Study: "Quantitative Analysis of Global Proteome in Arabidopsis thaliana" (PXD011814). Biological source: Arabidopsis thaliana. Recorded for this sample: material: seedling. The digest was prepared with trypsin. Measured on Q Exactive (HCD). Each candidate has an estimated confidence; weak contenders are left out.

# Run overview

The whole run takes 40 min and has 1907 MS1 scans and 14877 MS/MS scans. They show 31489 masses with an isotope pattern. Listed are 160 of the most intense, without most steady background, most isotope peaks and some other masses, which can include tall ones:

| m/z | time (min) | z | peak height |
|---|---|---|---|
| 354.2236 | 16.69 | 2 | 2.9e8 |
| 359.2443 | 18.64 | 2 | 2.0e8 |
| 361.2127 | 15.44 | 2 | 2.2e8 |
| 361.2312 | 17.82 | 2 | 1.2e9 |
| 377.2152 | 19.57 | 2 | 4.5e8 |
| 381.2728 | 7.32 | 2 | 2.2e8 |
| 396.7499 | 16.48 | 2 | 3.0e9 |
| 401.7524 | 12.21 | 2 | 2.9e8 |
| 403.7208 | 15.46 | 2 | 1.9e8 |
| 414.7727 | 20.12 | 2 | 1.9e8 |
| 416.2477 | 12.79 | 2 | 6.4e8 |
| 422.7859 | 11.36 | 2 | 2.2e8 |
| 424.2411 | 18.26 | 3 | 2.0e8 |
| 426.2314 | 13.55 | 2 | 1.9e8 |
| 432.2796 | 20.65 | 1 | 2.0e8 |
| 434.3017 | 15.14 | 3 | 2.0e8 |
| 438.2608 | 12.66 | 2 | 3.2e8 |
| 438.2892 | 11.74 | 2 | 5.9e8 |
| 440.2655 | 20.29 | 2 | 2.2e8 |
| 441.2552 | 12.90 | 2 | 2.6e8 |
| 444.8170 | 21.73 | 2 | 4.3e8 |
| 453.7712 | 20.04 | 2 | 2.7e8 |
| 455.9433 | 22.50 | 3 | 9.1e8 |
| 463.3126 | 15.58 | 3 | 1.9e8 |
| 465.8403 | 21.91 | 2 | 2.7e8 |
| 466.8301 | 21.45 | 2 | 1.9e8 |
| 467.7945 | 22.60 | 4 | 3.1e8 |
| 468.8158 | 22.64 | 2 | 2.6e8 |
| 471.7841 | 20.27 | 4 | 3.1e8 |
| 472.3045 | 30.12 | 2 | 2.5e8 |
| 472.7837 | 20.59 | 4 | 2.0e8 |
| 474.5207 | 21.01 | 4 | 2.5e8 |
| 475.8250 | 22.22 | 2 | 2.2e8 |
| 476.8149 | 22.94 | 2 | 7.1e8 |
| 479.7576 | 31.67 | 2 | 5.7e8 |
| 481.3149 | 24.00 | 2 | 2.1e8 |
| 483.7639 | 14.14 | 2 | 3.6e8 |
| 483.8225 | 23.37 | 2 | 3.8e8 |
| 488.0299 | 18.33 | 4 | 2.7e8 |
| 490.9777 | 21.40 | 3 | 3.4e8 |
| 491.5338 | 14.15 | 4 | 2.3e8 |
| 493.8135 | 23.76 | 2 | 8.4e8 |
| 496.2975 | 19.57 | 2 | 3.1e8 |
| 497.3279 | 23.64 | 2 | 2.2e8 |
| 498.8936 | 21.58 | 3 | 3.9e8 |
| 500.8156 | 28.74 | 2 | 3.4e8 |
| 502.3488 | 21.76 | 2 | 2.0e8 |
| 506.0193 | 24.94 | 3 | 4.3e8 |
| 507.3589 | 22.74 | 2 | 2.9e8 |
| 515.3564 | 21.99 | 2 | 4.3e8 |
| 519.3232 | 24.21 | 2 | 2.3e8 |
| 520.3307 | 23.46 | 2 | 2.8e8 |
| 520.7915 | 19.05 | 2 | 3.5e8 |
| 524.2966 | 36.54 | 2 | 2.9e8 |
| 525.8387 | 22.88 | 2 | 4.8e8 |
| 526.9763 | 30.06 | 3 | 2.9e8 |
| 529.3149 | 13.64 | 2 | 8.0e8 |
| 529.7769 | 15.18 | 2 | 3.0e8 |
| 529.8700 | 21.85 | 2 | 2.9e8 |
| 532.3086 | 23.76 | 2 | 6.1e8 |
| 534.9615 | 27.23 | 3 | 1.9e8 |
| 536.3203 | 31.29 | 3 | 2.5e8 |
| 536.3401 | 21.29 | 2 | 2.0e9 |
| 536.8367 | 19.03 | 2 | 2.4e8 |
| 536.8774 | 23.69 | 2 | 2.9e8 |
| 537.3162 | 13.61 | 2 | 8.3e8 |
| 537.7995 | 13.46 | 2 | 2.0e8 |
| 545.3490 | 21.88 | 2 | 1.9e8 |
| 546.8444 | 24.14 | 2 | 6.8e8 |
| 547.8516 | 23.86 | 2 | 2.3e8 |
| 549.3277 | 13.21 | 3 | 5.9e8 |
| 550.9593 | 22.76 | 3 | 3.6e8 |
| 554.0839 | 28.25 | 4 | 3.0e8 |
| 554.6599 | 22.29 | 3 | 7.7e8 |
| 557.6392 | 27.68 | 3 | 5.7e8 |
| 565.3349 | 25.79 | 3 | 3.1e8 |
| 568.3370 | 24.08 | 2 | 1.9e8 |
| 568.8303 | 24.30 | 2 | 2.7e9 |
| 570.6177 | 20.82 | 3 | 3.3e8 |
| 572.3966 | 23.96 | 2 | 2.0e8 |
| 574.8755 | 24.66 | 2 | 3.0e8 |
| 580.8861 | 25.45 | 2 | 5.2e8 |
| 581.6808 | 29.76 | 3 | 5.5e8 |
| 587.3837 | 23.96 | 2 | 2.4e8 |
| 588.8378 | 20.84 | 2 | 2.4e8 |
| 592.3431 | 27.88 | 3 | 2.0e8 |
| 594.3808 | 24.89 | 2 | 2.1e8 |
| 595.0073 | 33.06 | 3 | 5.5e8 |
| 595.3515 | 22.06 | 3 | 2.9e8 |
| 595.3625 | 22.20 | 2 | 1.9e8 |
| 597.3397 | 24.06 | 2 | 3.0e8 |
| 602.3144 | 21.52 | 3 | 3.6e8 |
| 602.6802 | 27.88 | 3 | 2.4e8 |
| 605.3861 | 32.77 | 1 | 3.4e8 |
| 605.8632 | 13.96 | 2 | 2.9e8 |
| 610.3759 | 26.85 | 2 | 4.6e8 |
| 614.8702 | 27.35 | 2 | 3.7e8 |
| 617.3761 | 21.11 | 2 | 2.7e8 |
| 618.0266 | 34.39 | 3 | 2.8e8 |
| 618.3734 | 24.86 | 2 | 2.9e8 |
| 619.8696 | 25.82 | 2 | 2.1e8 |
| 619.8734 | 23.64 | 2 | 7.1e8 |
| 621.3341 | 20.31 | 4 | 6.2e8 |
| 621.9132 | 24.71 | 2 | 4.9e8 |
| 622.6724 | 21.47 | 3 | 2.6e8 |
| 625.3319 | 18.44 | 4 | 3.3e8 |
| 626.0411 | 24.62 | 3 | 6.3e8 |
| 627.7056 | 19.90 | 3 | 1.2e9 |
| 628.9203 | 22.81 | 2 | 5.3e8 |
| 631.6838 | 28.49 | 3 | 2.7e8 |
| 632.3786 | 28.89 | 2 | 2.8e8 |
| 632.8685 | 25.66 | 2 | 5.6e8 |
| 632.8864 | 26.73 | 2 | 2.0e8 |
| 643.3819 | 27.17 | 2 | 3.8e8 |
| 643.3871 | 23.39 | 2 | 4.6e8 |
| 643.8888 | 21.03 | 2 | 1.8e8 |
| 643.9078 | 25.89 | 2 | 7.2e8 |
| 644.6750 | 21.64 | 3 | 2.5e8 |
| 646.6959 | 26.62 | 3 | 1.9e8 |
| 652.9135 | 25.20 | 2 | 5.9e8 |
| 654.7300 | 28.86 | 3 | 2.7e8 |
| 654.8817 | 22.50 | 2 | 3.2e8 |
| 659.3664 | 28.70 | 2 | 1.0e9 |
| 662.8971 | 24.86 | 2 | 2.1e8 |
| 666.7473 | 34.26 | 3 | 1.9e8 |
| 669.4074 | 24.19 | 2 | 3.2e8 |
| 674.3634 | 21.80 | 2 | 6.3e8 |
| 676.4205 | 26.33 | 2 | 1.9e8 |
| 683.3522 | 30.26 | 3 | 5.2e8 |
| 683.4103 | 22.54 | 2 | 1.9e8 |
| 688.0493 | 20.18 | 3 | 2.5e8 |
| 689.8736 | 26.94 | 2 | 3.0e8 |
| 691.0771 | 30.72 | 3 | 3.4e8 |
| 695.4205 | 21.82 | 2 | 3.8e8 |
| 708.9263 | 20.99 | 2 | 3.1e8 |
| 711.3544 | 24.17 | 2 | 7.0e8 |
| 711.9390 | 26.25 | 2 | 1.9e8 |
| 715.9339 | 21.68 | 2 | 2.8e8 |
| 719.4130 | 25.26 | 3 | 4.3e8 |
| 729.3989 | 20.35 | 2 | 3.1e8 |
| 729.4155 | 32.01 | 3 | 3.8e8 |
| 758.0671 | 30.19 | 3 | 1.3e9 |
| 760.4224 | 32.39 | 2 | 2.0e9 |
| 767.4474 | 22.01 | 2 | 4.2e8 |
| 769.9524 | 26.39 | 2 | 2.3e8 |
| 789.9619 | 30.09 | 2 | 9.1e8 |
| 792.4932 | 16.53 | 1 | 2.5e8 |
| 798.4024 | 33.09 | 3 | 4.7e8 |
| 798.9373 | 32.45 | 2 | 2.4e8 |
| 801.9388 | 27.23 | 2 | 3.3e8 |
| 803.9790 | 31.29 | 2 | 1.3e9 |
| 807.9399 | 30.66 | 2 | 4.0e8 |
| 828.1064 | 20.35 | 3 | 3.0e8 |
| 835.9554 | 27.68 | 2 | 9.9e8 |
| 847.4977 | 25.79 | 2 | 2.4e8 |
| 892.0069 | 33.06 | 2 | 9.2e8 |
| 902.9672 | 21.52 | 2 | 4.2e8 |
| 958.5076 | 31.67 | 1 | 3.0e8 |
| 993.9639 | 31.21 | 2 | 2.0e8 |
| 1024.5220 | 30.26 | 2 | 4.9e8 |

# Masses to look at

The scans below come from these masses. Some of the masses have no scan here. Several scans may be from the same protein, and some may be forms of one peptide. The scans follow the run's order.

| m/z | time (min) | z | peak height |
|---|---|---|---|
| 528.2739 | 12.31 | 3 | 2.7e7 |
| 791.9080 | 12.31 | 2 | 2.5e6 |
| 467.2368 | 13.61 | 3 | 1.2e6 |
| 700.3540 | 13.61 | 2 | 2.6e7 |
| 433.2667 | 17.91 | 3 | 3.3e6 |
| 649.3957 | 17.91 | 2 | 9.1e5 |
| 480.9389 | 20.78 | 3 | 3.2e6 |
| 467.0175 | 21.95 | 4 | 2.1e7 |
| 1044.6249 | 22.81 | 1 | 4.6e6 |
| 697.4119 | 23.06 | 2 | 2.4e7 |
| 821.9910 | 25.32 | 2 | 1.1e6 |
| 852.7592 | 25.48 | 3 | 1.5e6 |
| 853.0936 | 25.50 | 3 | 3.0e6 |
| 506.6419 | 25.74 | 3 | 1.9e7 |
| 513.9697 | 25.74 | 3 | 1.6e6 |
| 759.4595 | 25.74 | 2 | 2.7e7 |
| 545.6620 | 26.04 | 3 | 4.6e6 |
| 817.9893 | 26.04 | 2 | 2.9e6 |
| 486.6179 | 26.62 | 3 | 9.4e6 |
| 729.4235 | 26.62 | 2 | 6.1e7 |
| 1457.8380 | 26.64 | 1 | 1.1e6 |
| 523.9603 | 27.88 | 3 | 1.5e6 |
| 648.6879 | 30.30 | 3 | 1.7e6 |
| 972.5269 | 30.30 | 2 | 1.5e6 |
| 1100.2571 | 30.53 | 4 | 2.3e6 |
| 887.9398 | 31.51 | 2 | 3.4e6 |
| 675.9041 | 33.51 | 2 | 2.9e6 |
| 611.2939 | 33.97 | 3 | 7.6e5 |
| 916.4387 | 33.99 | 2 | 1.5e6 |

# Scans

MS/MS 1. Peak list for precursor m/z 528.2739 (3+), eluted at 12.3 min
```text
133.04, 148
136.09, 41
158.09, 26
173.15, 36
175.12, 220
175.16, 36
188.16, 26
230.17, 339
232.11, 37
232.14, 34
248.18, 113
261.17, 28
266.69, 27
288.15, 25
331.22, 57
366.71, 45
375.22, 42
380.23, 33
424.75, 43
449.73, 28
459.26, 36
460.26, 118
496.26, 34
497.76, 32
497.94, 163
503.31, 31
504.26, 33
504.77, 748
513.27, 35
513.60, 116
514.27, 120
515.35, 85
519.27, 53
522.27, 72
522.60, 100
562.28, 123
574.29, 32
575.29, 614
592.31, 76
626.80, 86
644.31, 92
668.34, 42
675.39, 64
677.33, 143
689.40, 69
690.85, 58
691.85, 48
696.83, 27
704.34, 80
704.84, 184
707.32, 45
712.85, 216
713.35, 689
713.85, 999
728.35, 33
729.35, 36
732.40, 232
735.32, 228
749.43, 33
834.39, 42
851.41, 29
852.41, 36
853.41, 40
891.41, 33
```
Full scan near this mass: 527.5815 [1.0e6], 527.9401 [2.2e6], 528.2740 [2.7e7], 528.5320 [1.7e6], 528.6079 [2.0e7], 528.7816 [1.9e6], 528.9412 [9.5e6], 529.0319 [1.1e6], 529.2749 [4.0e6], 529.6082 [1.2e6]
Leading candidate: [+229.1629]-TEDC[+57.0215]VGC[+57.0215]K[+229.1629]R
Certainty: 99%
Identified fragments: immonium C(cam) = 133.04, y1-NH3 = 158.09, y1 = 175.12, intact tag = 230.17, y2++ = 266.69, b1 = 331.22, y4-NH3++ = 366.71, y4++ = 375.22, y5++ = 424.75, b2 = 460.26, y6-NH3++ = 496.26, y6++ = 504.77, y2-NH3 = 515.35, precursor-H2O+++ = 522.27, precursor-NH3+++ = 522.60, y7++ = 562.28, b3 = 575.29, y8++ = 626.80, y3-NH3 = 675.39, y4-NH3 = 732.40, b4 = 735.32, y4 = 749.43, b5 = 834.39, b6 = 891.41

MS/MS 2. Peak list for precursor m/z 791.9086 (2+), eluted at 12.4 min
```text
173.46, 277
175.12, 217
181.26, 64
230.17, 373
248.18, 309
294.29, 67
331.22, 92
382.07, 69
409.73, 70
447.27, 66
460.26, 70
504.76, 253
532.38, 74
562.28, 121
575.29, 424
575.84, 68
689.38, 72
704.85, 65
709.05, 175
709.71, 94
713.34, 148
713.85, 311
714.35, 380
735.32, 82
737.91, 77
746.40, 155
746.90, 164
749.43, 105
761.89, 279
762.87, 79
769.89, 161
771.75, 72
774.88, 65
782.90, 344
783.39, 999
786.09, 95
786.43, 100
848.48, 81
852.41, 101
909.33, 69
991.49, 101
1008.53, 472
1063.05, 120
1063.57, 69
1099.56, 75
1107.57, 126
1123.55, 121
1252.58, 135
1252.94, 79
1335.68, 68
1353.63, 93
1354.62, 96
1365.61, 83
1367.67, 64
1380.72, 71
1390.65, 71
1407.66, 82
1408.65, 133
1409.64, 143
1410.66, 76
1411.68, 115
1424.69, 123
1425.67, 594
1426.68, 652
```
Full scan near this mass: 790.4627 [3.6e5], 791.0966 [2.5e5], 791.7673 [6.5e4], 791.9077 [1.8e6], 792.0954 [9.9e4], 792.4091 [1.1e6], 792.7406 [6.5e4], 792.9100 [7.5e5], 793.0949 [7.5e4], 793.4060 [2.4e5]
Same neutral mass as scan 1, in a different charge state and at about the same time. The peaks in common include scan 1's b1, b2, b3, b4, y1, y4, y6++ and y7++.
Leading candidate: [+229.1629]-TEDC[+57.0215]VGC[+57.0215]K[+229.1629]R
Certainty: 99%
Identified fragments: y1 = 175.12, intact tag = 230.17, b1 = 331.22, b2 = 460.26, y6++ = 504.76, y2 = 532.38, y7++ = 562.28, b3 = 575.29, b8++ = 704.85, b4 = 735.32, y4 = 749.43, precursor-H2O++ = 782.90, precursor-NH3++ = 783.39, y5 = 848.48, y6-NH3 = 991.49, y6 = 1008.53, y7 = 1123.55, y8 = 1252.58

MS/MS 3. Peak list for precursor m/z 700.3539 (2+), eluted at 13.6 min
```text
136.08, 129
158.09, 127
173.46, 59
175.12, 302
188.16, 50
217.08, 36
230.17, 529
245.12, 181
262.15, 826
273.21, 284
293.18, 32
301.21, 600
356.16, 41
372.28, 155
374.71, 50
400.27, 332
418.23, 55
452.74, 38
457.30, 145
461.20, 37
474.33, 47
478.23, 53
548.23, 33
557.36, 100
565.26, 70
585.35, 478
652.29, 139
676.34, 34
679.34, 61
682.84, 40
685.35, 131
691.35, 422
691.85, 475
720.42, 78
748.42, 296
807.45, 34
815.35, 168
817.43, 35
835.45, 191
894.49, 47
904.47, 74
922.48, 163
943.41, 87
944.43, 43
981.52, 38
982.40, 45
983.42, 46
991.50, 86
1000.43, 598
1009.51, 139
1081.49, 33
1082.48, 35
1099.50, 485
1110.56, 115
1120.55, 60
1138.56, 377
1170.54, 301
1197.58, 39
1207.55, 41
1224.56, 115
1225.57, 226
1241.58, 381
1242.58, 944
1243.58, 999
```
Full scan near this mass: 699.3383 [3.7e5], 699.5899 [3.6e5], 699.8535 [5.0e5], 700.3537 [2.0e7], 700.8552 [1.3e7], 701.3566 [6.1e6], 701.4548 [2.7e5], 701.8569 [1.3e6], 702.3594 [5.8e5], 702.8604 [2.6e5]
Leading candidate: [+229.1629]-AVGQYSSSESR
Certainty: 99%
Identified fragments: immonium Y = 136.08, y1-NH3 = 158.09, y1 = 175.12, int. SE = 217.08, intact tag = 230.17, y2-NH3 = 245.12, y2 = 262.15, a1 = 273.21, b1 = 301.21, a2 = 372.28, b2 = 400.27, b3 = 457.30, y4-NH3 = 461.20, y4 = 478.23, y5-NH3 = 548.23, a4 = 557.36, y5 = 565.26, b4 = 585.35, y6 = 652.29, precursor-H2O++ = 691.35, precursor-H2O++ isotope = 691.85, a5 = 720.42, b5 = 748.42, a6 = 807.45, y7 = 815.35, b6-H2O = 817.43, b6 = 835.45, a7 = 894.49, b7-H2O = 904.47, b7 = 922.48, y8 = 943.41, a8 = 981.52, b8-H2O = 991.50, y9 = 1000.43, b8 = 1009.51, y10-H2O = 1081.49, y10-NH3 = 1082.48, y10 = 1099.50, a9 = 1110.56, b9-H2O = 1120.55, b9 = 1138.56

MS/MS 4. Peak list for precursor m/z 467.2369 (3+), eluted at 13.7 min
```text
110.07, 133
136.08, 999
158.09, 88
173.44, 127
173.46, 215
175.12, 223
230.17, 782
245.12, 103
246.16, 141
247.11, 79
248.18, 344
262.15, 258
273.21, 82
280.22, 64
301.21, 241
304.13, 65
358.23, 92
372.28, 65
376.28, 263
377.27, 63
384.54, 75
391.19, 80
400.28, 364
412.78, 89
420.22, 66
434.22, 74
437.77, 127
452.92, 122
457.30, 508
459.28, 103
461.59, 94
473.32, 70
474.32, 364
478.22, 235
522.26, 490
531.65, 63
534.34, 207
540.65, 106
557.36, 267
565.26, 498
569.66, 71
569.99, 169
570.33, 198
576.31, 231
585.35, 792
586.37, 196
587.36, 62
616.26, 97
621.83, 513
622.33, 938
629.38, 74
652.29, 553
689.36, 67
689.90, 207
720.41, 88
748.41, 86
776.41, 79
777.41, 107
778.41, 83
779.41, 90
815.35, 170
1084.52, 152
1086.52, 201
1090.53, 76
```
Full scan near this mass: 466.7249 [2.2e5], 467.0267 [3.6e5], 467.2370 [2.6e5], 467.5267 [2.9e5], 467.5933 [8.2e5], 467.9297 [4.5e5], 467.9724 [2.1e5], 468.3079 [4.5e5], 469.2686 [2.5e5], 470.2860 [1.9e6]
The same neutral mass as scan 3, in a different charge state and at about the same time. The peaks in common include scan 3's b4, b5, y1, y2, y4, y5, y6 and y7.
Leading candidate: [+229.1629]-AVGQYSSSESR
Certainty: 99%
Identified fragments: immonium Y = 136.08, y1-NH3 = 158.09, y1 = 175.12, intact tag = 230.17, y2-NH3 = 245.12, y2 = 262.15, a1 = 273.21, b1 = 301.21, a2 = 372.28, y3 = 391.19, b2 = 400.28, b3 = 457.30, y4 = 478.22, a4 = 557.36, y5 = 565.26, b4 = 585.35, y6 = 652.29, b5 = 748.41, y7 = 815.35

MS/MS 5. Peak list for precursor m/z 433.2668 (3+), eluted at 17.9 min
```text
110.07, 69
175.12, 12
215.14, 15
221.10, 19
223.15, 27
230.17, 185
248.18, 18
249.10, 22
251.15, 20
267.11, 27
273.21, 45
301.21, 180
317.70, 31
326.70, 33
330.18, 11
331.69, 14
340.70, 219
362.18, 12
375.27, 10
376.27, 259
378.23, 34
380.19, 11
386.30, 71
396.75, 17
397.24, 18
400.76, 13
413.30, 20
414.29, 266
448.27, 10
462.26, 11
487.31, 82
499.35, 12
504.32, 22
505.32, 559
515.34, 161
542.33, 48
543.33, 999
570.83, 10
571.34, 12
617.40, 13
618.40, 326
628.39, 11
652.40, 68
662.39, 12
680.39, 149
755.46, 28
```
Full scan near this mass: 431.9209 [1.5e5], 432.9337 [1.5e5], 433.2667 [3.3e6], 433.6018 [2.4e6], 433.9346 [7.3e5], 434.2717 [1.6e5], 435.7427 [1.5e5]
Leading candidate: [+229.1629]-AIEHLEK[+229.1629]
Certainty: 90%
Lower-ranked matches: [+229.1629]-ALEHLEK[+229.1629] 10%
I/L variants: identical fragment masses.
Identified fragments under the best match: immonium H = 110.07, int. HL-CO = 223.15, intact tag = 230.17, int. EH-H2O = 249.10, int. HL = 251.15, int. EH = 267.11, a1 = 273.21, b1 = 301.21, b4-H2O++ = 331.69, b4++ = 340.70, int. IEH-H2O = 362.18, y1 = 376.27, y4++ = 378.23, int. IEH = 380.19, a2 = 386.30, b5++ = 397.24, b2 = 414.29, y2-H2O = 487.31, y2 = 505.32, a3 = 515.34, b3 = 543.33, y3 = 618.40, a4 = 652.40, b4-H2O = 662.39, b4 = 680.39, y4 = 755.46

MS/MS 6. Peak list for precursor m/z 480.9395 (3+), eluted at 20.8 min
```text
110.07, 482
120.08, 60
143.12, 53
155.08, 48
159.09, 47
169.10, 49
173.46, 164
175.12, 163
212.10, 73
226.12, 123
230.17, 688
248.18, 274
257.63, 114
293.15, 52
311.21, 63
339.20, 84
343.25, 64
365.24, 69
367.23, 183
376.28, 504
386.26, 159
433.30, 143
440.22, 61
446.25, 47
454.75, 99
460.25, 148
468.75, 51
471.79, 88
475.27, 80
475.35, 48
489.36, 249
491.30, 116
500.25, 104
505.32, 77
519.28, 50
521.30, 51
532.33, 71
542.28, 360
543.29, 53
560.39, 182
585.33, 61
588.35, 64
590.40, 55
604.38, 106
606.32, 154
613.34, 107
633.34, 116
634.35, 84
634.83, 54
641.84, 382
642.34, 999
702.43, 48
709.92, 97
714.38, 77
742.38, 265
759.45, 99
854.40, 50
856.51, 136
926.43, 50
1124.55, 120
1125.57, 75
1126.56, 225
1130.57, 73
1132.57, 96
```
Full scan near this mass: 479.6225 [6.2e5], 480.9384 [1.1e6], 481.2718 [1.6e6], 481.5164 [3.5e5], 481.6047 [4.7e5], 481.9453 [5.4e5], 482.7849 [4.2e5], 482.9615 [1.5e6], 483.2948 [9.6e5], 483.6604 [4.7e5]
Leading candidate: [+229.1629]-HM[+15.9949]APGAVLMLR
Certainty: 70%
Identified fragments: immonium H = 110.07, y1 = 175.12, intact tag = 230.17, b2++ = 257.63, b3++ = 293.15, b1 = 367.23, precursor-NH3+++ = 475.27, b3-CH4SO = 521.30, y4 = 532.33, y6 = 702.43, y7 = 759.45, y8 = 856.51

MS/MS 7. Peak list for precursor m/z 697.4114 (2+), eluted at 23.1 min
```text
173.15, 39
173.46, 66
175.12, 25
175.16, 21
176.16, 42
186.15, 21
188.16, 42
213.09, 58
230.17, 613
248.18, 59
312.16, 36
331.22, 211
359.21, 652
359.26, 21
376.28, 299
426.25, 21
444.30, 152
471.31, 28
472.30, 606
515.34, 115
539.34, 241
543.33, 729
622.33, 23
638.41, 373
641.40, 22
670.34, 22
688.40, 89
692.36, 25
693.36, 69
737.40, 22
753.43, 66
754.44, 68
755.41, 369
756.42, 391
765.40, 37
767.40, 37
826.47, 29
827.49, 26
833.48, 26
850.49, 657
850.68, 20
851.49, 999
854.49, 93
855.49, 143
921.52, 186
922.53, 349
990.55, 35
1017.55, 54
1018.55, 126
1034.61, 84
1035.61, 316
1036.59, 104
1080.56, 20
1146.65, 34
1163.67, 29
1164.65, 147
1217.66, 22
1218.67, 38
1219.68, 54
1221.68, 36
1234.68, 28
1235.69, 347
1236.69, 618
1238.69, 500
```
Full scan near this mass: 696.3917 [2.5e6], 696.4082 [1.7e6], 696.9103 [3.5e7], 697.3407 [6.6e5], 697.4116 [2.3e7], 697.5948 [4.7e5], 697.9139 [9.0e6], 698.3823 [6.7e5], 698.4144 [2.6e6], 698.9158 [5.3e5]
Leading candidate: [+229.1629]-ELAPDVYK[+229.1629] as its M+1 isotope
Certainty: 99%
Identified fragments: int. PD = 213.09, intact tag = 230.17, int. PDV = 312.16, a1 = 331.22, b1 = 359.21, y1 = 376.28, a2 = 444.30, b2 = 472.30, a3 = 515.34, y2 = 539.34, b3 = 543.33, y3 = 638.41, precursor-NH3++ = 688.40, b5-H2O = 737.40, y4 = 753.43, y4 isotope = 754.44, b5 = 755.41, b5 isotope = 756.42, y5 = 850.49, y5 isotope = 851.49, b6 = 854.49, b6 isotope = 855.49, y6 = 921.52, y6 isotope = 922.53, b7 = 1017.55, b7 isotope = 1018.55, y7 = 1034.61, y7 isotope = 1035.61

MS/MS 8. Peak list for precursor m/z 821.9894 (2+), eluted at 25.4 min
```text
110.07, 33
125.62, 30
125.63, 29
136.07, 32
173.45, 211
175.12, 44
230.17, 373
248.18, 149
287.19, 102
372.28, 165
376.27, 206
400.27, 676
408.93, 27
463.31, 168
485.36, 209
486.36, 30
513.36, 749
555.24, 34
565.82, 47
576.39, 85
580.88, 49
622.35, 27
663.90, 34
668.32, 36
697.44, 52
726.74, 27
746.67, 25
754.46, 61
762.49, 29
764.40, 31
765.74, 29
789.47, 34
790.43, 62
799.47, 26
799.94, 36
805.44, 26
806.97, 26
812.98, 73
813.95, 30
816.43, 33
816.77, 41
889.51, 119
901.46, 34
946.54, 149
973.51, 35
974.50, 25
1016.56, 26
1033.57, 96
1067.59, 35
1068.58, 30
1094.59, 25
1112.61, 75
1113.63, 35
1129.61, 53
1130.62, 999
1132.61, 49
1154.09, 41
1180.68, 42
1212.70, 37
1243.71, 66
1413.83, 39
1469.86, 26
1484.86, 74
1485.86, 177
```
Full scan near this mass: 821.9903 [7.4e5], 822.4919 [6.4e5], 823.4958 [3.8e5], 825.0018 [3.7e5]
Leading candidate: [+229.1629]-GLIPSGPSEISK[+229.1629]
Certainty: 99%
Identified fragments: intact tag = 230.17, b1 = 287.19, a2 = 372.28, y1 = 376.27, b2 = 400.27, y2 = 463.31, a3 = 485.36, b3 = 513.36, int. PSGPSE = 555.24, y9++ = 565.82, y3 = 576.39, b5 = 697.44, b6 = 754.46, precursor-H2O++ = 812.98, y6 = 889.51, y7 = 946.54, y8 = 1033.57, b9 = 1067.59, y9-H2O = 1112.61, y9 = 1130.62, b10 = 1180.68, y10 = 1243.71

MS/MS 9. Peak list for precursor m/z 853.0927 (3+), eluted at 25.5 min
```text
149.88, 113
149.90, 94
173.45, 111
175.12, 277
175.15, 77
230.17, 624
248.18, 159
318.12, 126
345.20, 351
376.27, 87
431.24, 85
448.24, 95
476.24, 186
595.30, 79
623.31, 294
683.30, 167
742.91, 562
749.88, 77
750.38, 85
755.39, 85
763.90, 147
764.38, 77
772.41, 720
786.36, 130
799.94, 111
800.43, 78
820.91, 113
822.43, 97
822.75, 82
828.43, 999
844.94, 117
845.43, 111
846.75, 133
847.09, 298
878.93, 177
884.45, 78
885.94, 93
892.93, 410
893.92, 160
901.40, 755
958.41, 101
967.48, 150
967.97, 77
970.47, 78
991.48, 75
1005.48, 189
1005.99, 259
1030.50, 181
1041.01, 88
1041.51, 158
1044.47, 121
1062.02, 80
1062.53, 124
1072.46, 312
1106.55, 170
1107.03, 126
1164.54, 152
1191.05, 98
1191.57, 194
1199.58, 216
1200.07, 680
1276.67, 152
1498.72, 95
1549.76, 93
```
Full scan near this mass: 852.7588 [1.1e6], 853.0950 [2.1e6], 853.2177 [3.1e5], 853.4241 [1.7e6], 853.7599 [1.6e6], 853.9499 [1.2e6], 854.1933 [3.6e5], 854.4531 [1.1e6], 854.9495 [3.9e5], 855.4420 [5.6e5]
Leading candidate: [+229.1629]-DMFYDGNPK[+229.1629]EEPGAIVC[+57.0215]R as its M+1 isotope
Certainty: 99%
Identified fragments: y1 = 175.12, intact tag = 230.17, y2-NH3 = 318.12, b1 = 345.20, a2 = 448.24, b2 = 476.24, a3 = 595.30, b3 = 623.31, y11++ = 742.91, y7-NH3 = 755.39, b9++ = 763.90, y7 = 772.41, b4 = 786.36, y12++ = 799.94, y13++ = 828.43, precursor-H2O+++ = 846.75, precursor-NH3+++ = 847.09, y14++ = 885.94, b11++ = 892.93, b5 = 901.40, b6 = 958.41, y15++ = 967.48, b14++ = 1005.48, b14++ isotope = 1005.99, y9 = 1030.50, y16++ = 1041.01, y16++ isotope = 1041.51, b15++ = 1062.02, b7 = 1072.46, y17++ = 1106.55, b17++ = 1191.57

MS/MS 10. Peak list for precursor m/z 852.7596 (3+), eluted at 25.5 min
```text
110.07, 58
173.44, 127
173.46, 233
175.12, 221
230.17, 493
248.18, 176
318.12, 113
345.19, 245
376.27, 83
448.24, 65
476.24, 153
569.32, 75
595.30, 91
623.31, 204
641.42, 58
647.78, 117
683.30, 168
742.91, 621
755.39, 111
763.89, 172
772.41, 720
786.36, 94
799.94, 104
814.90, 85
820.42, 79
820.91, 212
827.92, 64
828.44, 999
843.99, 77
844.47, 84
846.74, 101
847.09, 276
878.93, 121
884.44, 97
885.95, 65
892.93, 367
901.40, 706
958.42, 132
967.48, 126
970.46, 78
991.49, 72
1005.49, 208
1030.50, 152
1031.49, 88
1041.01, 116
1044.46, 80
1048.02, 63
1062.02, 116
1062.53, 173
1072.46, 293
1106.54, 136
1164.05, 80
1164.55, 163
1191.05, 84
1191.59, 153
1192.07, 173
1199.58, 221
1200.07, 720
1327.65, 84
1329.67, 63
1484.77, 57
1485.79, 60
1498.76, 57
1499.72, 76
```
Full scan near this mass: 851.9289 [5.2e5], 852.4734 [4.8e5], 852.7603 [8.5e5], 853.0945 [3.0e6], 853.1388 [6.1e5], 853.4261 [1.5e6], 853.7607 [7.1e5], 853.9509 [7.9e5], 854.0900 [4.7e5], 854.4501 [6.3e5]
Leading candidate: [+229.1629]-DMFYDGNPK[+229.1629]EEPGAIVC[+57.0215]R
Certainty: 99%
Identified fragments: y1 = 175.12, intact tag = 230.17, y2-NH3 = 318.12, b1 = 345.19, a2 = 448.24, b2 = 476.24, a3 = 595.30, b3 = 623.31, y11++ = 742.91, y7-NH3 = 755.39, b9++ = 763.89, y7 = 772.41, b4 = 786.36, y12++ = 799.94, y13++ = 828.44, precursor-H2O+++ = 846.74, precursor-NH3+++ = 847.09, y8-NH3 = 884.44, y14++ = 885.95, b11++ = 892.93, b5 = 901.40, b6 = 958.42, y15++ = 967.48, b14++ = 1005.49, y9 = 1030.50, y16++ = 1041.01, a7 = 1044.46, b15++ = 1062.02, b15++ isotope = 1062.53, b7 = 1072.46, y17++ = 1106.54, b17++ = 1191.59

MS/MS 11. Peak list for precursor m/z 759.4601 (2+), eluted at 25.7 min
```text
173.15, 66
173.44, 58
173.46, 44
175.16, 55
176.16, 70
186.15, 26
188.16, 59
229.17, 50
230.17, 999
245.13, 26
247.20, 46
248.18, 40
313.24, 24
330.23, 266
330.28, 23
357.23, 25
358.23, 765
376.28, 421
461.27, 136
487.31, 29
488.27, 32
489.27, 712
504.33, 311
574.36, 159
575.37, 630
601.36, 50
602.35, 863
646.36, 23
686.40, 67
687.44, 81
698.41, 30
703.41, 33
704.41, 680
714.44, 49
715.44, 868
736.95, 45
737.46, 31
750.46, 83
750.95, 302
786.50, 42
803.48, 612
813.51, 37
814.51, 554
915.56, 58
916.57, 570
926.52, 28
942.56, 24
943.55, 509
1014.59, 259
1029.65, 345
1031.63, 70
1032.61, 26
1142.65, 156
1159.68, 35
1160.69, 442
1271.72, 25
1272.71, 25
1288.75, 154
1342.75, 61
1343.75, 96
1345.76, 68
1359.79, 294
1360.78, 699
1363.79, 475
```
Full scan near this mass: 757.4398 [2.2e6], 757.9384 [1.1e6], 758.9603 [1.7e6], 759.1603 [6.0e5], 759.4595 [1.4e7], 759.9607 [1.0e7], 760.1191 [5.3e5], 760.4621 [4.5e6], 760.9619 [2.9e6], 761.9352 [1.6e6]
Leading candidate: [+229.1629]-QMLLVEAQK[+229.1629]
Certainty: 99%
Identified fragments: intact tag = 230.17, int. ML = 245.13, a1 = 330.23, b1 = 358.23, y1 = 376.28, a2 = 461.27, y2-NH3 = 487.31, b2 = 489.27, y2 = 504.33, a3 = 574.36, y3 = 575.37, b3 = 602.35, y4-H2O = 686.40, a4 = 687.44, b4-NH3 = 698.41, y4 = 704.41, b4 = 715.44, precursor-H2O++ = 750.46, precursor-NH3++ = 750.95, y5 = 803.48, b5 = 814.51, a6 = 915.56, y6 = 916.57, b6-NH3 = 926.52, b6 = 943.55, b7 = 1014.59, y7 = 1029.65, b8 = 1142.65, y8 = 1160.69

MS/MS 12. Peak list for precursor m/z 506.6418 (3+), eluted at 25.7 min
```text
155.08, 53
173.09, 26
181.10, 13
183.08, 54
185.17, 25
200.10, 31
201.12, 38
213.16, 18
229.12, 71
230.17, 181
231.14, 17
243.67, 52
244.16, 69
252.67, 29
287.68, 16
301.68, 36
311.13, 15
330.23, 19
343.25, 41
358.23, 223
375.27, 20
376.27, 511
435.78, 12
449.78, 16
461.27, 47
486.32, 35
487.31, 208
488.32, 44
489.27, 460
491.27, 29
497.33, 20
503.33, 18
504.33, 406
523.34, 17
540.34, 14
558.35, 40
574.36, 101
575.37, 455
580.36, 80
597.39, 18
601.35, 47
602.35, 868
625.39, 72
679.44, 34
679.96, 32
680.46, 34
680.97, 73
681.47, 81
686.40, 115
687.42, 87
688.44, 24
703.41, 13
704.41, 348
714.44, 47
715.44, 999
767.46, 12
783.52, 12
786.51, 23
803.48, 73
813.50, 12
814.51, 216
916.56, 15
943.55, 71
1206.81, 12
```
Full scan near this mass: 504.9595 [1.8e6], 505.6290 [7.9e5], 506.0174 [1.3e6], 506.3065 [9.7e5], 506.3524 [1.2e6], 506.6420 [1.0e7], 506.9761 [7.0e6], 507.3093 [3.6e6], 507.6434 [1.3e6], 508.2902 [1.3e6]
The same neutral mass as scan 11, at another charge and at about the same time. Shared peaks include scan 11's b5, b6, y1, y2, y3, y4, y5 and y6.
Leading candidate: [+229.1629]-QMLLVEAQK[+229.1629]
Certainty: 99%
Identified fragments: int. LV-CO = 185.17, int. AQ = 200.10, int. VE-CO = 201.12, int. LV = 213.16, int. VE = 229.12, intact tag = 230.17, y2-NH3++ = 244.16, y2++ = 252.67, a1 = 330.23, b1 = 358.23, y1 = 376.27, a2 = 461.27, y2-H2O = 486.32, y2-NH3 = 487.31, b2 = 489.27, y2 = 504.33, y3-NH3 = 558.35, a3 = 574.36, y3 = 575.37, b3 = 602.35, y4-H2O = 686.40, y4 = 704.41, b4 = 715.44, a5 = 786.51, y5 = 803.48, b5 = 814.51, y6 = 916.56, b6 = 943.55

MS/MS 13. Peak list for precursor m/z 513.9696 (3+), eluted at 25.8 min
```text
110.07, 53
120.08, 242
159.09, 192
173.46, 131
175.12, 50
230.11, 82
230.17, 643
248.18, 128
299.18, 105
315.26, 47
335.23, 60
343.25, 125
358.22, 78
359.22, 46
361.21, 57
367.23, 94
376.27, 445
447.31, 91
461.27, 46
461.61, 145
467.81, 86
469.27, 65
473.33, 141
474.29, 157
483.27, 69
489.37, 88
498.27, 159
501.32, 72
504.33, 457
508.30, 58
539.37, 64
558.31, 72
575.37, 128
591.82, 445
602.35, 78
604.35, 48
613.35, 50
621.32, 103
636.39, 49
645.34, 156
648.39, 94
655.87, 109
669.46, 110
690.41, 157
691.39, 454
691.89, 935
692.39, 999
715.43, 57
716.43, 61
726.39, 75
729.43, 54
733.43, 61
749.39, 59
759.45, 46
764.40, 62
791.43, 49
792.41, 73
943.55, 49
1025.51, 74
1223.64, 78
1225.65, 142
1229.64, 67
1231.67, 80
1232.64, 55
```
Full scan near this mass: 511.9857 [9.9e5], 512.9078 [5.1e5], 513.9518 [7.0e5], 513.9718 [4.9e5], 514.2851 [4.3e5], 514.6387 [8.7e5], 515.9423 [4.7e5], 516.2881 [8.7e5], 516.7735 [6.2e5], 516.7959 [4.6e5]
Relative to scan 11, the neutral mass is about 21.98 Da heavier. Shared peaks include that scan's b1, b3, b4, y1, y2 and y3. Moved by the same mass: scan 11's y4 to 726.39.
Leading candidate: [+229.1629]-QMLLVEAQK[+229.1629] and a sodium ion in place of a proton (+21.982 Da), position not fixed by the fragments
Certainty: 90%
Identified fragments: intact tag = 230.17, b1 = 358.22, y1 = 376.27, a2 = 461.27, y2 = 504.33, precursor-NH3+++ = 508.30, y3 = 575.37, b3 = 602.35, b4 = 715.43, y4 = 726.39

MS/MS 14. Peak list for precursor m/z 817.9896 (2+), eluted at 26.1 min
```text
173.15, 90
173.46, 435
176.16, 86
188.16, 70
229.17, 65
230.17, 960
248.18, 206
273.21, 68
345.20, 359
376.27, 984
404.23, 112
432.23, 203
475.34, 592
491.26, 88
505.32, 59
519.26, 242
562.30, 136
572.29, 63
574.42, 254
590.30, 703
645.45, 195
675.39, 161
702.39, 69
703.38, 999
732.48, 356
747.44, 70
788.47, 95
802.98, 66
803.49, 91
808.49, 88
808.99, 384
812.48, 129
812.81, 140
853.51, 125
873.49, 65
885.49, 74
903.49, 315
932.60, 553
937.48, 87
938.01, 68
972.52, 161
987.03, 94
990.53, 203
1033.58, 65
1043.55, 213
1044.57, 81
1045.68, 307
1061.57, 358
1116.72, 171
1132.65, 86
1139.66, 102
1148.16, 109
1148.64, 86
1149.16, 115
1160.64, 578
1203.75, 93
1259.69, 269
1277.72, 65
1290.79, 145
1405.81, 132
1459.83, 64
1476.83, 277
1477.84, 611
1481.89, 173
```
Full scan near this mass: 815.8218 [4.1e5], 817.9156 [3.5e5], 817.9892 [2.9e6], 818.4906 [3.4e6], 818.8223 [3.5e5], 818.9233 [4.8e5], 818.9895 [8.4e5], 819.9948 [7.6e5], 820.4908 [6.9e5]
Leading candidate: [+229.1629]-DSSALLSSAVVK[+229.1629]
Certainty: 99%
Identified fragments: intact tag = 230.17, b1 = 345.20, y1 = 376.27, a2 = 404.23, b2 = 432.23, y2 = 475.34, a3 = 491.26, b3 = 519.26, a4 = 562.30, b4-H2O = 572.29, y3 = 574.42, b4 = 590.30, y4 = 645.45, a5 = 675.39, b5 = 703.38, y5 = 732.48, precursor-H2O++ = 808.99, b7-H2O = 885.49, b7 = 903.49, y7 = 932.60, b8-H2O = 972.52, b8 = 990.53, b9-H2O = 1043.55, y8 = 1045.68, b9 = 1061.57, y9 = 1116.72, b10 = 1160.64, y10 = 1203.75, b11 = 1259.69, y11 = 1290.79

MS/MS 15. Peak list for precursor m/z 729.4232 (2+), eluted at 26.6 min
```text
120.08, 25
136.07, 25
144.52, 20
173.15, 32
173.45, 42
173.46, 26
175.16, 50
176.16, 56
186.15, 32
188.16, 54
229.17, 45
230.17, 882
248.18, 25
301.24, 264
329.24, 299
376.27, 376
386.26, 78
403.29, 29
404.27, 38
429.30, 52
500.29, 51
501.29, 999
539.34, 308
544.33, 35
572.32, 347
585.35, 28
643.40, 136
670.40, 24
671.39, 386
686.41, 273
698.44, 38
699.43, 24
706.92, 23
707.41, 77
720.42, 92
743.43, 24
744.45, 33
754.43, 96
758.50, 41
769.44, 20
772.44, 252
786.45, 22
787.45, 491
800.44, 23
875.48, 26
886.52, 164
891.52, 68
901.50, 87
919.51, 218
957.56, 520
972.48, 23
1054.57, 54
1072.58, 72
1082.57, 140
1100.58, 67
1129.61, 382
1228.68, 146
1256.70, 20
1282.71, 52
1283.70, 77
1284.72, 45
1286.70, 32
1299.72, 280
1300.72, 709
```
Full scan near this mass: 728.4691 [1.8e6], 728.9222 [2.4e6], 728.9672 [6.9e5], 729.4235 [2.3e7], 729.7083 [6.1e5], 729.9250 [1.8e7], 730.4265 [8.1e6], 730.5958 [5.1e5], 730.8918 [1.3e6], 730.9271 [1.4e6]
Leading candidate: [+229.1629]-VGDAVTFYK[+229.1629]
Certainty: 99%
Identified fragments: immonium F = 120.08, immonium Y = 136.07, intact tag = 230.17, a1 = 301.24, b1 = 329.24, y1 = 376.27, b2 = 386.26, b3 = 501.29, y2 = 539.34, a4 = 544.33, b4 = 572.32, a5 = 643.40, b5 = 671.39, y3 = 686.41, precursor-H2O++ = 720.42, a6 = 744.45, b6-H2O = 754.43, y4-H2O = 769.44, b6 = 772.44, y4 = 787.45, y5 = 886.52, a7 = 891.52, b7-H2O = 901.50, b7 = 919.51, y6 = 957.56, y7-H2O = 1054.57, y7 = 1072.58, b8 = 1082.57, y8 = 1129.61

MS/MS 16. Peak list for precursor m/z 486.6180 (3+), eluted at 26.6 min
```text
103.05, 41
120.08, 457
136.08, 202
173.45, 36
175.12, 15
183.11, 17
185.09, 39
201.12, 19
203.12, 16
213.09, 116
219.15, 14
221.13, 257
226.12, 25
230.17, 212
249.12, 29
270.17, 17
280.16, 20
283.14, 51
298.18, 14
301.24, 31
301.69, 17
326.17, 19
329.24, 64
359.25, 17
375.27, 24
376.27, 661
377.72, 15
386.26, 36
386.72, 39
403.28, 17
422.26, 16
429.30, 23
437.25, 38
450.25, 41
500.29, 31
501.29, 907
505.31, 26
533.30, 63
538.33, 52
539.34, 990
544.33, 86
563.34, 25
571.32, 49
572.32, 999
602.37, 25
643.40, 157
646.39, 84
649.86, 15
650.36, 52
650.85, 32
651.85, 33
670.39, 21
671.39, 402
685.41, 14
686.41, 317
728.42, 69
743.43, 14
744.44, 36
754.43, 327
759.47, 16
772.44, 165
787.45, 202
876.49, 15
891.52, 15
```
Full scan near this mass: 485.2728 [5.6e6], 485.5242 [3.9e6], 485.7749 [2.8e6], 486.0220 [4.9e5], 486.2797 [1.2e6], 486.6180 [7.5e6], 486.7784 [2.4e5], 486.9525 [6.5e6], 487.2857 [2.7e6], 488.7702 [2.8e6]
Same neutral mass as scan 15, in a different charge state and at about the same time. Shared peaks include that scan's b3, b4, b5, b6, y1, y2, y3 and y4.
Leading candidate: [+229.1629]-VGDAVTFYK[+229.1629]
Certainty: 99%
Identified fragments: immonium F = 120.08, immonium Y = 136.08, int. VT-H2O = 183.11, int. VT = 201.12, int. TF-CO = 221.13, intact tag = 230.17, int. TF = 249.12, y2++ = 270.17, a1 = 301.24, b1 = 329.24, y1-NH3 = 359.25, y1 = 376.27, b2 = 386.26, b3 = 501.29, y2 = 539.34, a4 = 544.33, b4 = 572.32, a5 = 643.40, b5 = 671.39, y3 = 686.41, a6 = 744.44, b6-H2O = 754.43, b6 = 772.44, y4 = 787.45

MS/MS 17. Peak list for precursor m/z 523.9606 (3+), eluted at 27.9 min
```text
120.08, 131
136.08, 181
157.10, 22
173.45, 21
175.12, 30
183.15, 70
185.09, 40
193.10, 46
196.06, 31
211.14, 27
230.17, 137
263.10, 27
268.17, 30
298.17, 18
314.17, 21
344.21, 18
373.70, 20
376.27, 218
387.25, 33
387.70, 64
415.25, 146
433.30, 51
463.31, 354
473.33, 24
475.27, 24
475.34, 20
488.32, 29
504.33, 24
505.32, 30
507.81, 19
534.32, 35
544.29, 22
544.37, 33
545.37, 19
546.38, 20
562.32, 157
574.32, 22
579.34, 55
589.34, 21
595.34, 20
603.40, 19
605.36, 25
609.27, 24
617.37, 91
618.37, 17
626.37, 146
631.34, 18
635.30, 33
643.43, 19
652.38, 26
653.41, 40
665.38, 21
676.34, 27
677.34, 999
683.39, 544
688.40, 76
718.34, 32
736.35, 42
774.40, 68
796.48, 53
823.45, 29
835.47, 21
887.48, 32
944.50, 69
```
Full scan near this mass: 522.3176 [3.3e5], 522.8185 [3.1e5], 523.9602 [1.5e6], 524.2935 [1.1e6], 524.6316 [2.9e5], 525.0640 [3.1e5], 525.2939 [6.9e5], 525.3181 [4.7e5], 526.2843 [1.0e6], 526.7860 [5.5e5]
Leading candidate: [+229.1629]-GGAFDPLGYSK[+229.1629]
Certainty: 99%
Identified fragments: immonium F = 120.08, immonium Y = 136.08, int. PL-CO = 183.15, int. PL = 211.14, intact tag = 230.17, int. FD = 263.10, int. PLG = 268.17, b2 = 344.21, y1 = 376.27, a3 = 387.25, b3 = 415.25, y2 = 463.31, a4 = 534.32, b4 = 562.32, y3 = 626.37, y4-H2O = 665.38, b5 = 677.34, y4 = 683.39, b6 = 774.40, y5 = 796.48, b7 = 887.48, b8 = 944.50

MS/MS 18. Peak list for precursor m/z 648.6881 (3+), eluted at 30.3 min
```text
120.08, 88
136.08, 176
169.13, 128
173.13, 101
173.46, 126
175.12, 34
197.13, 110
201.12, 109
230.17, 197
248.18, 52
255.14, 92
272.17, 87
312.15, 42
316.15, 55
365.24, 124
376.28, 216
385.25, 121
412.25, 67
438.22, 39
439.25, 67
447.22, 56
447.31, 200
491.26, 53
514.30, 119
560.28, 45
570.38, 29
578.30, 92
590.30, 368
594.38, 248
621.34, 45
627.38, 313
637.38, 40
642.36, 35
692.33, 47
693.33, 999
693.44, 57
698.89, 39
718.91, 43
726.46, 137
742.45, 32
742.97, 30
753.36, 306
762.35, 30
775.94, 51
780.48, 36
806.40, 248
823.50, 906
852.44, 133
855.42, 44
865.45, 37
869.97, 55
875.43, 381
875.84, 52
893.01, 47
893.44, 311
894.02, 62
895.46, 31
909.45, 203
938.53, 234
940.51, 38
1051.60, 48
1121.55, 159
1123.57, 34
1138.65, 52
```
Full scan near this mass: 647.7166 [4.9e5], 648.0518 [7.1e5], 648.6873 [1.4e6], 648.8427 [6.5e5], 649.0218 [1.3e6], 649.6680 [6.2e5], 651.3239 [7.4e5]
Leading candidate: [+229.1629]-SSSSDISIDPVIELPR
Certainty: 99%
Identified fragments: int. PV-CO = 169.13, int. IS-CO = 173.13, y1 = 175.12, int. PV = 197.13, int. IS = 201.12, intact tag = 230.17, y2-NH3 = 255.14, y2 = 272.17, int. DPV = 312.15, int. SDI = 316.15, y3 = 385.25, y7++ = 412.25, int. PVIE = 439.25, b3 = 491.26, y4 = 514.30, b4-H2O = 560.28, b4 = 578.30, y5 = 627.38, b5 = 693.33, y6 = 726.46, b6 = 806.40, y7 = 823.50, b7-H2O = 875.43, b7 = 893.44, y8 = 938.53, y9 = 1051.60, b9 = 1121.55, y10 = 1138.65

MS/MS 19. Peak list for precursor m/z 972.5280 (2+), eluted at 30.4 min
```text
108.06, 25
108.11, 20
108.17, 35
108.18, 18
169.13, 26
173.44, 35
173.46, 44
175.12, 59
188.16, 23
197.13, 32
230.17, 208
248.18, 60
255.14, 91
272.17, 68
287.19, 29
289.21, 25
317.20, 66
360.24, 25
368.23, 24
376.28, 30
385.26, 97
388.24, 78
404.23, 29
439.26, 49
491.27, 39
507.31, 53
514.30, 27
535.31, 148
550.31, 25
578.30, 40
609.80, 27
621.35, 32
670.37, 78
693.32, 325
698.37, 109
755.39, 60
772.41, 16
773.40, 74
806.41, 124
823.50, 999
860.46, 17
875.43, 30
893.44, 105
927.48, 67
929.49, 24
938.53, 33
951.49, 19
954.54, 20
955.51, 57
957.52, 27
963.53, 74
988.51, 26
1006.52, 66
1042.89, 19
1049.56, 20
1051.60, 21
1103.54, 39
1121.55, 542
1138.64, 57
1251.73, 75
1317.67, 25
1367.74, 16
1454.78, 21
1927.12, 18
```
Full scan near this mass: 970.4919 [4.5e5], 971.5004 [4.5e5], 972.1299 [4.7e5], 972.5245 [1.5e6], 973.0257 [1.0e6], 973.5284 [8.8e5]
Same neutral mass as scan 18, in a different charge state and at about the same time. The peaks in common include that scan's y1, y2, y3, y4, y7, y8, y9 and y10.
Leading candidate: [+229.1629]-SSSSDISIDPVIELPR
Certainty: 99%
Identified fragments: int. PV-CO = 169.13, y1 = 175.12, int. PV = 197.13, intact tag = 230.17, y2-NH3 = 255.14, y2 = 272.17, a1 = 289.21, b1 = 317.20, y3-NH3 = 368.23, y3 = 385.26, b2 = 404.23, int. PVIE = 439.26, b3 = 491.27, y4 = 514.30, b4 = 578.30, b5 = 693.32, b6 = 806.41, y7 = 823.50, b7-H2O = 875.43, b7 = 893.44, y8 = 938.53, precursor-H2O++ = 963.53, b8-H2O = 988.51, b8 = 1006.52, y9 = 1051.60, b9-H2O = 1103.54, b9 = 1121.55, y10 = 1138.64, y11 = 1251.73, b11 = 1317.67

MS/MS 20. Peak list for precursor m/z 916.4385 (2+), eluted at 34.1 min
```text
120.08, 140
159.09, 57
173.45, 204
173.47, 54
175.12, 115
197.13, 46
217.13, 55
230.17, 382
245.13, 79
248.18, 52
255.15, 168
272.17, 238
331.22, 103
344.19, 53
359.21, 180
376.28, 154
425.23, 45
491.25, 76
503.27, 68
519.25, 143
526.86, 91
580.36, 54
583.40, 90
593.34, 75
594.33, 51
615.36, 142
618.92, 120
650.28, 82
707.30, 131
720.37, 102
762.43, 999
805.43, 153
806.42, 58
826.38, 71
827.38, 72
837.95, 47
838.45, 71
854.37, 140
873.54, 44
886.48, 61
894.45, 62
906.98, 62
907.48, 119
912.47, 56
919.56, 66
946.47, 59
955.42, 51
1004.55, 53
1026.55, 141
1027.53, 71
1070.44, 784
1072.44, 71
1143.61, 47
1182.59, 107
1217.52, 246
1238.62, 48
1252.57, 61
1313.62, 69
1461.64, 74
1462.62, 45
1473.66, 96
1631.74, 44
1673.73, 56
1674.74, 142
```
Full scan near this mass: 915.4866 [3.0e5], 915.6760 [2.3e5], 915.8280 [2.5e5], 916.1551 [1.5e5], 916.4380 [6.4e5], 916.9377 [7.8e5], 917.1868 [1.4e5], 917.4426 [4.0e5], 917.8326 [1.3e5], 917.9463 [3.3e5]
Leading candidate: [+229.1629]-EC[+57.0215]MGFTDFPFVPR
Certainty: 99%
Identified fragments: immonium F = 120.08, y1 = 175.12, int. VP = 197.13, int. FP-CO = 217.13, intact tag = 230.17, int. FP = 245.13, y2-NH3 = 255.15, y2 = 272.17, a1 = 331.22, int. PFV = 344.19, b1 = 359.21, a2 = 491.25, b2 = 519.25, y5 = 615.36, b3 = 650.28, b4 = 707.30, y6 = 762.43, b5 = 854.37, b6 = 955.42, b7 = 1070.44, y10 = 1182.59, b8 = 1217.52, y11 = 1313.62, b10 = 1461.64, y12 = 1473.66

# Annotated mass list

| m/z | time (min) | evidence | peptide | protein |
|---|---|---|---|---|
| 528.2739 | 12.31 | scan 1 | [+229.1629]-TEDC[+57.0215]VGC[+57.0215]K[+229.1629]R | psaC |
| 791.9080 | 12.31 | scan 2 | [+229.1629]-TEDC[+57.0215]VGC[+57.0215]K[+229.1629]R | psaC |
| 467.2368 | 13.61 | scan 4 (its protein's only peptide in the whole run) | [+229.1629]-AVGQYSSSESR | HCF164 (rests on one peptide) |
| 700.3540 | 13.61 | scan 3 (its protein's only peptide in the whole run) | [+229.1629]-AVGQYSSSESR | HCF164 (rests on one peptide) |
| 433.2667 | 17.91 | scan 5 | [+229.1629]-AIEHLEK[+229.1629] | NAS1 (or a close relative) |
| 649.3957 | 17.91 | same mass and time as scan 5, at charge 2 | [+229.1629]-AIEHLEK[+229.1629] | NAS1 (or a close relative) |
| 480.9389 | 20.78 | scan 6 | [+229.1629]-HM[+15.9949]APGAVLMLR (uncertain) | NAS1 (or a close relative), if the peptide is right |
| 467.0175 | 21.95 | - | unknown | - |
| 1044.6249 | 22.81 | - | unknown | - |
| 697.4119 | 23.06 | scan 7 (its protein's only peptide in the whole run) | [+229.1629]-ELAPDVYK[+229.1629] as its M+1 isotope | HCF164 (rests on one peptide) |
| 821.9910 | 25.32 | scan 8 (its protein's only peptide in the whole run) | [+229.1629]-GLIPSGPSEISK[+229.1629] | UGT80B1 (rests on one peptide) |
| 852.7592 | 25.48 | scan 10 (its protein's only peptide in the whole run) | [+229.1629]-DMFYDGNPK[+229.1629]EEPGAIVC[+57.0215]R | Selenoprotein O (A0A178U9F5) (rests on one peptide) |
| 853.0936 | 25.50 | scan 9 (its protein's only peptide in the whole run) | [+229.1629]-DMFYDGNPK[+229.1629]EEPGAIVC[+57.0215]R as its M+1 isotope | Selenoprotein O (A0A178U9F5) (rests on one peptide) |
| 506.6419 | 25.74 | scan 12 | [+229.1629]-QMLLVEAQK[+229.1629] | At5g48480 |
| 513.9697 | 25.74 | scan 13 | [+229.1629]-QMLLVEAQK[+229.1629] with a sodium ion in place of a proton (+21.982 Da) (unlocalised) | At5g48480 |
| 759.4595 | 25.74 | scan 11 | [+229.1629]-QMLLVEAQK[+229.1629] | At5g48480 |
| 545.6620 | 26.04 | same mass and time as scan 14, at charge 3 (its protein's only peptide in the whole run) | [+229.1629]-DSSALLSSAVVK[+229.1629] | F15D2.11 (rests on one peptide) |
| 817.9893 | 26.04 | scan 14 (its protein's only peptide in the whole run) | [+229.1629]-DSSALLSSAVVK[+229.1629] | F15D2.11 (rests on one peptide) |
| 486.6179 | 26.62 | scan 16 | [+229.1629]-VGDAVTFYK[+229.1629] | At5g48480 |
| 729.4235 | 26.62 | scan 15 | [+229.1629]-VGDAVTFYK[+229.1629] | At5g48480 |
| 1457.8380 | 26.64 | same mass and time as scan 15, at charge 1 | [+229.1629]-VGDAVTFYK[+229.1629] | At5g48480 |
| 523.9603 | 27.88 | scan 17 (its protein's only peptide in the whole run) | [+229.1629]-GGAFDPLGYSK[+229.1629] | LHCA1 (rests on one peptide) |
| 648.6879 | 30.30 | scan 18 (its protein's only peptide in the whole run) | [+229.1629]-SSSSDISIDPVIELPR | HPAT1 (rests on one peptide) |
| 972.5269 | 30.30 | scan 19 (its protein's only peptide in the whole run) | [+229.1629]-SSSSDISIDPVIELPR | HPAT1 (rests on one peptide) |
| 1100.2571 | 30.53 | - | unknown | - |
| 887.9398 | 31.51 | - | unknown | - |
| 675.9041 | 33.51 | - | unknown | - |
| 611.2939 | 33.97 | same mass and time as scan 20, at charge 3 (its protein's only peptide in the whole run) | [+229.1629]-EC[+57.0215]MGFTDFPFVPR | FMOGS-OX1 (or a close relative) (rests on one peptide) |
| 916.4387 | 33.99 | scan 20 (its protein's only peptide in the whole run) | [+229.1629]-EC[+57.0215]MGFTDFPFVPR | FMOGS-OX1 (or a close relative) (rests on one peptide) |

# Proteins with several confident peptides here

- Scans 3, 4 and 7: 2 peptides of Thioredoxin-like protein HCF164, chloroplastic (HCF164, O23166). These scans cover residues 155-162 and 239-249 of its 261 residues.
- Scans 11, 12, 13, 15 and 16: 2 peptides of Uncharacterized protein At5g48480 (At5g48480, Q9LV66). These scans cover residues 28-45 of its 166 residues.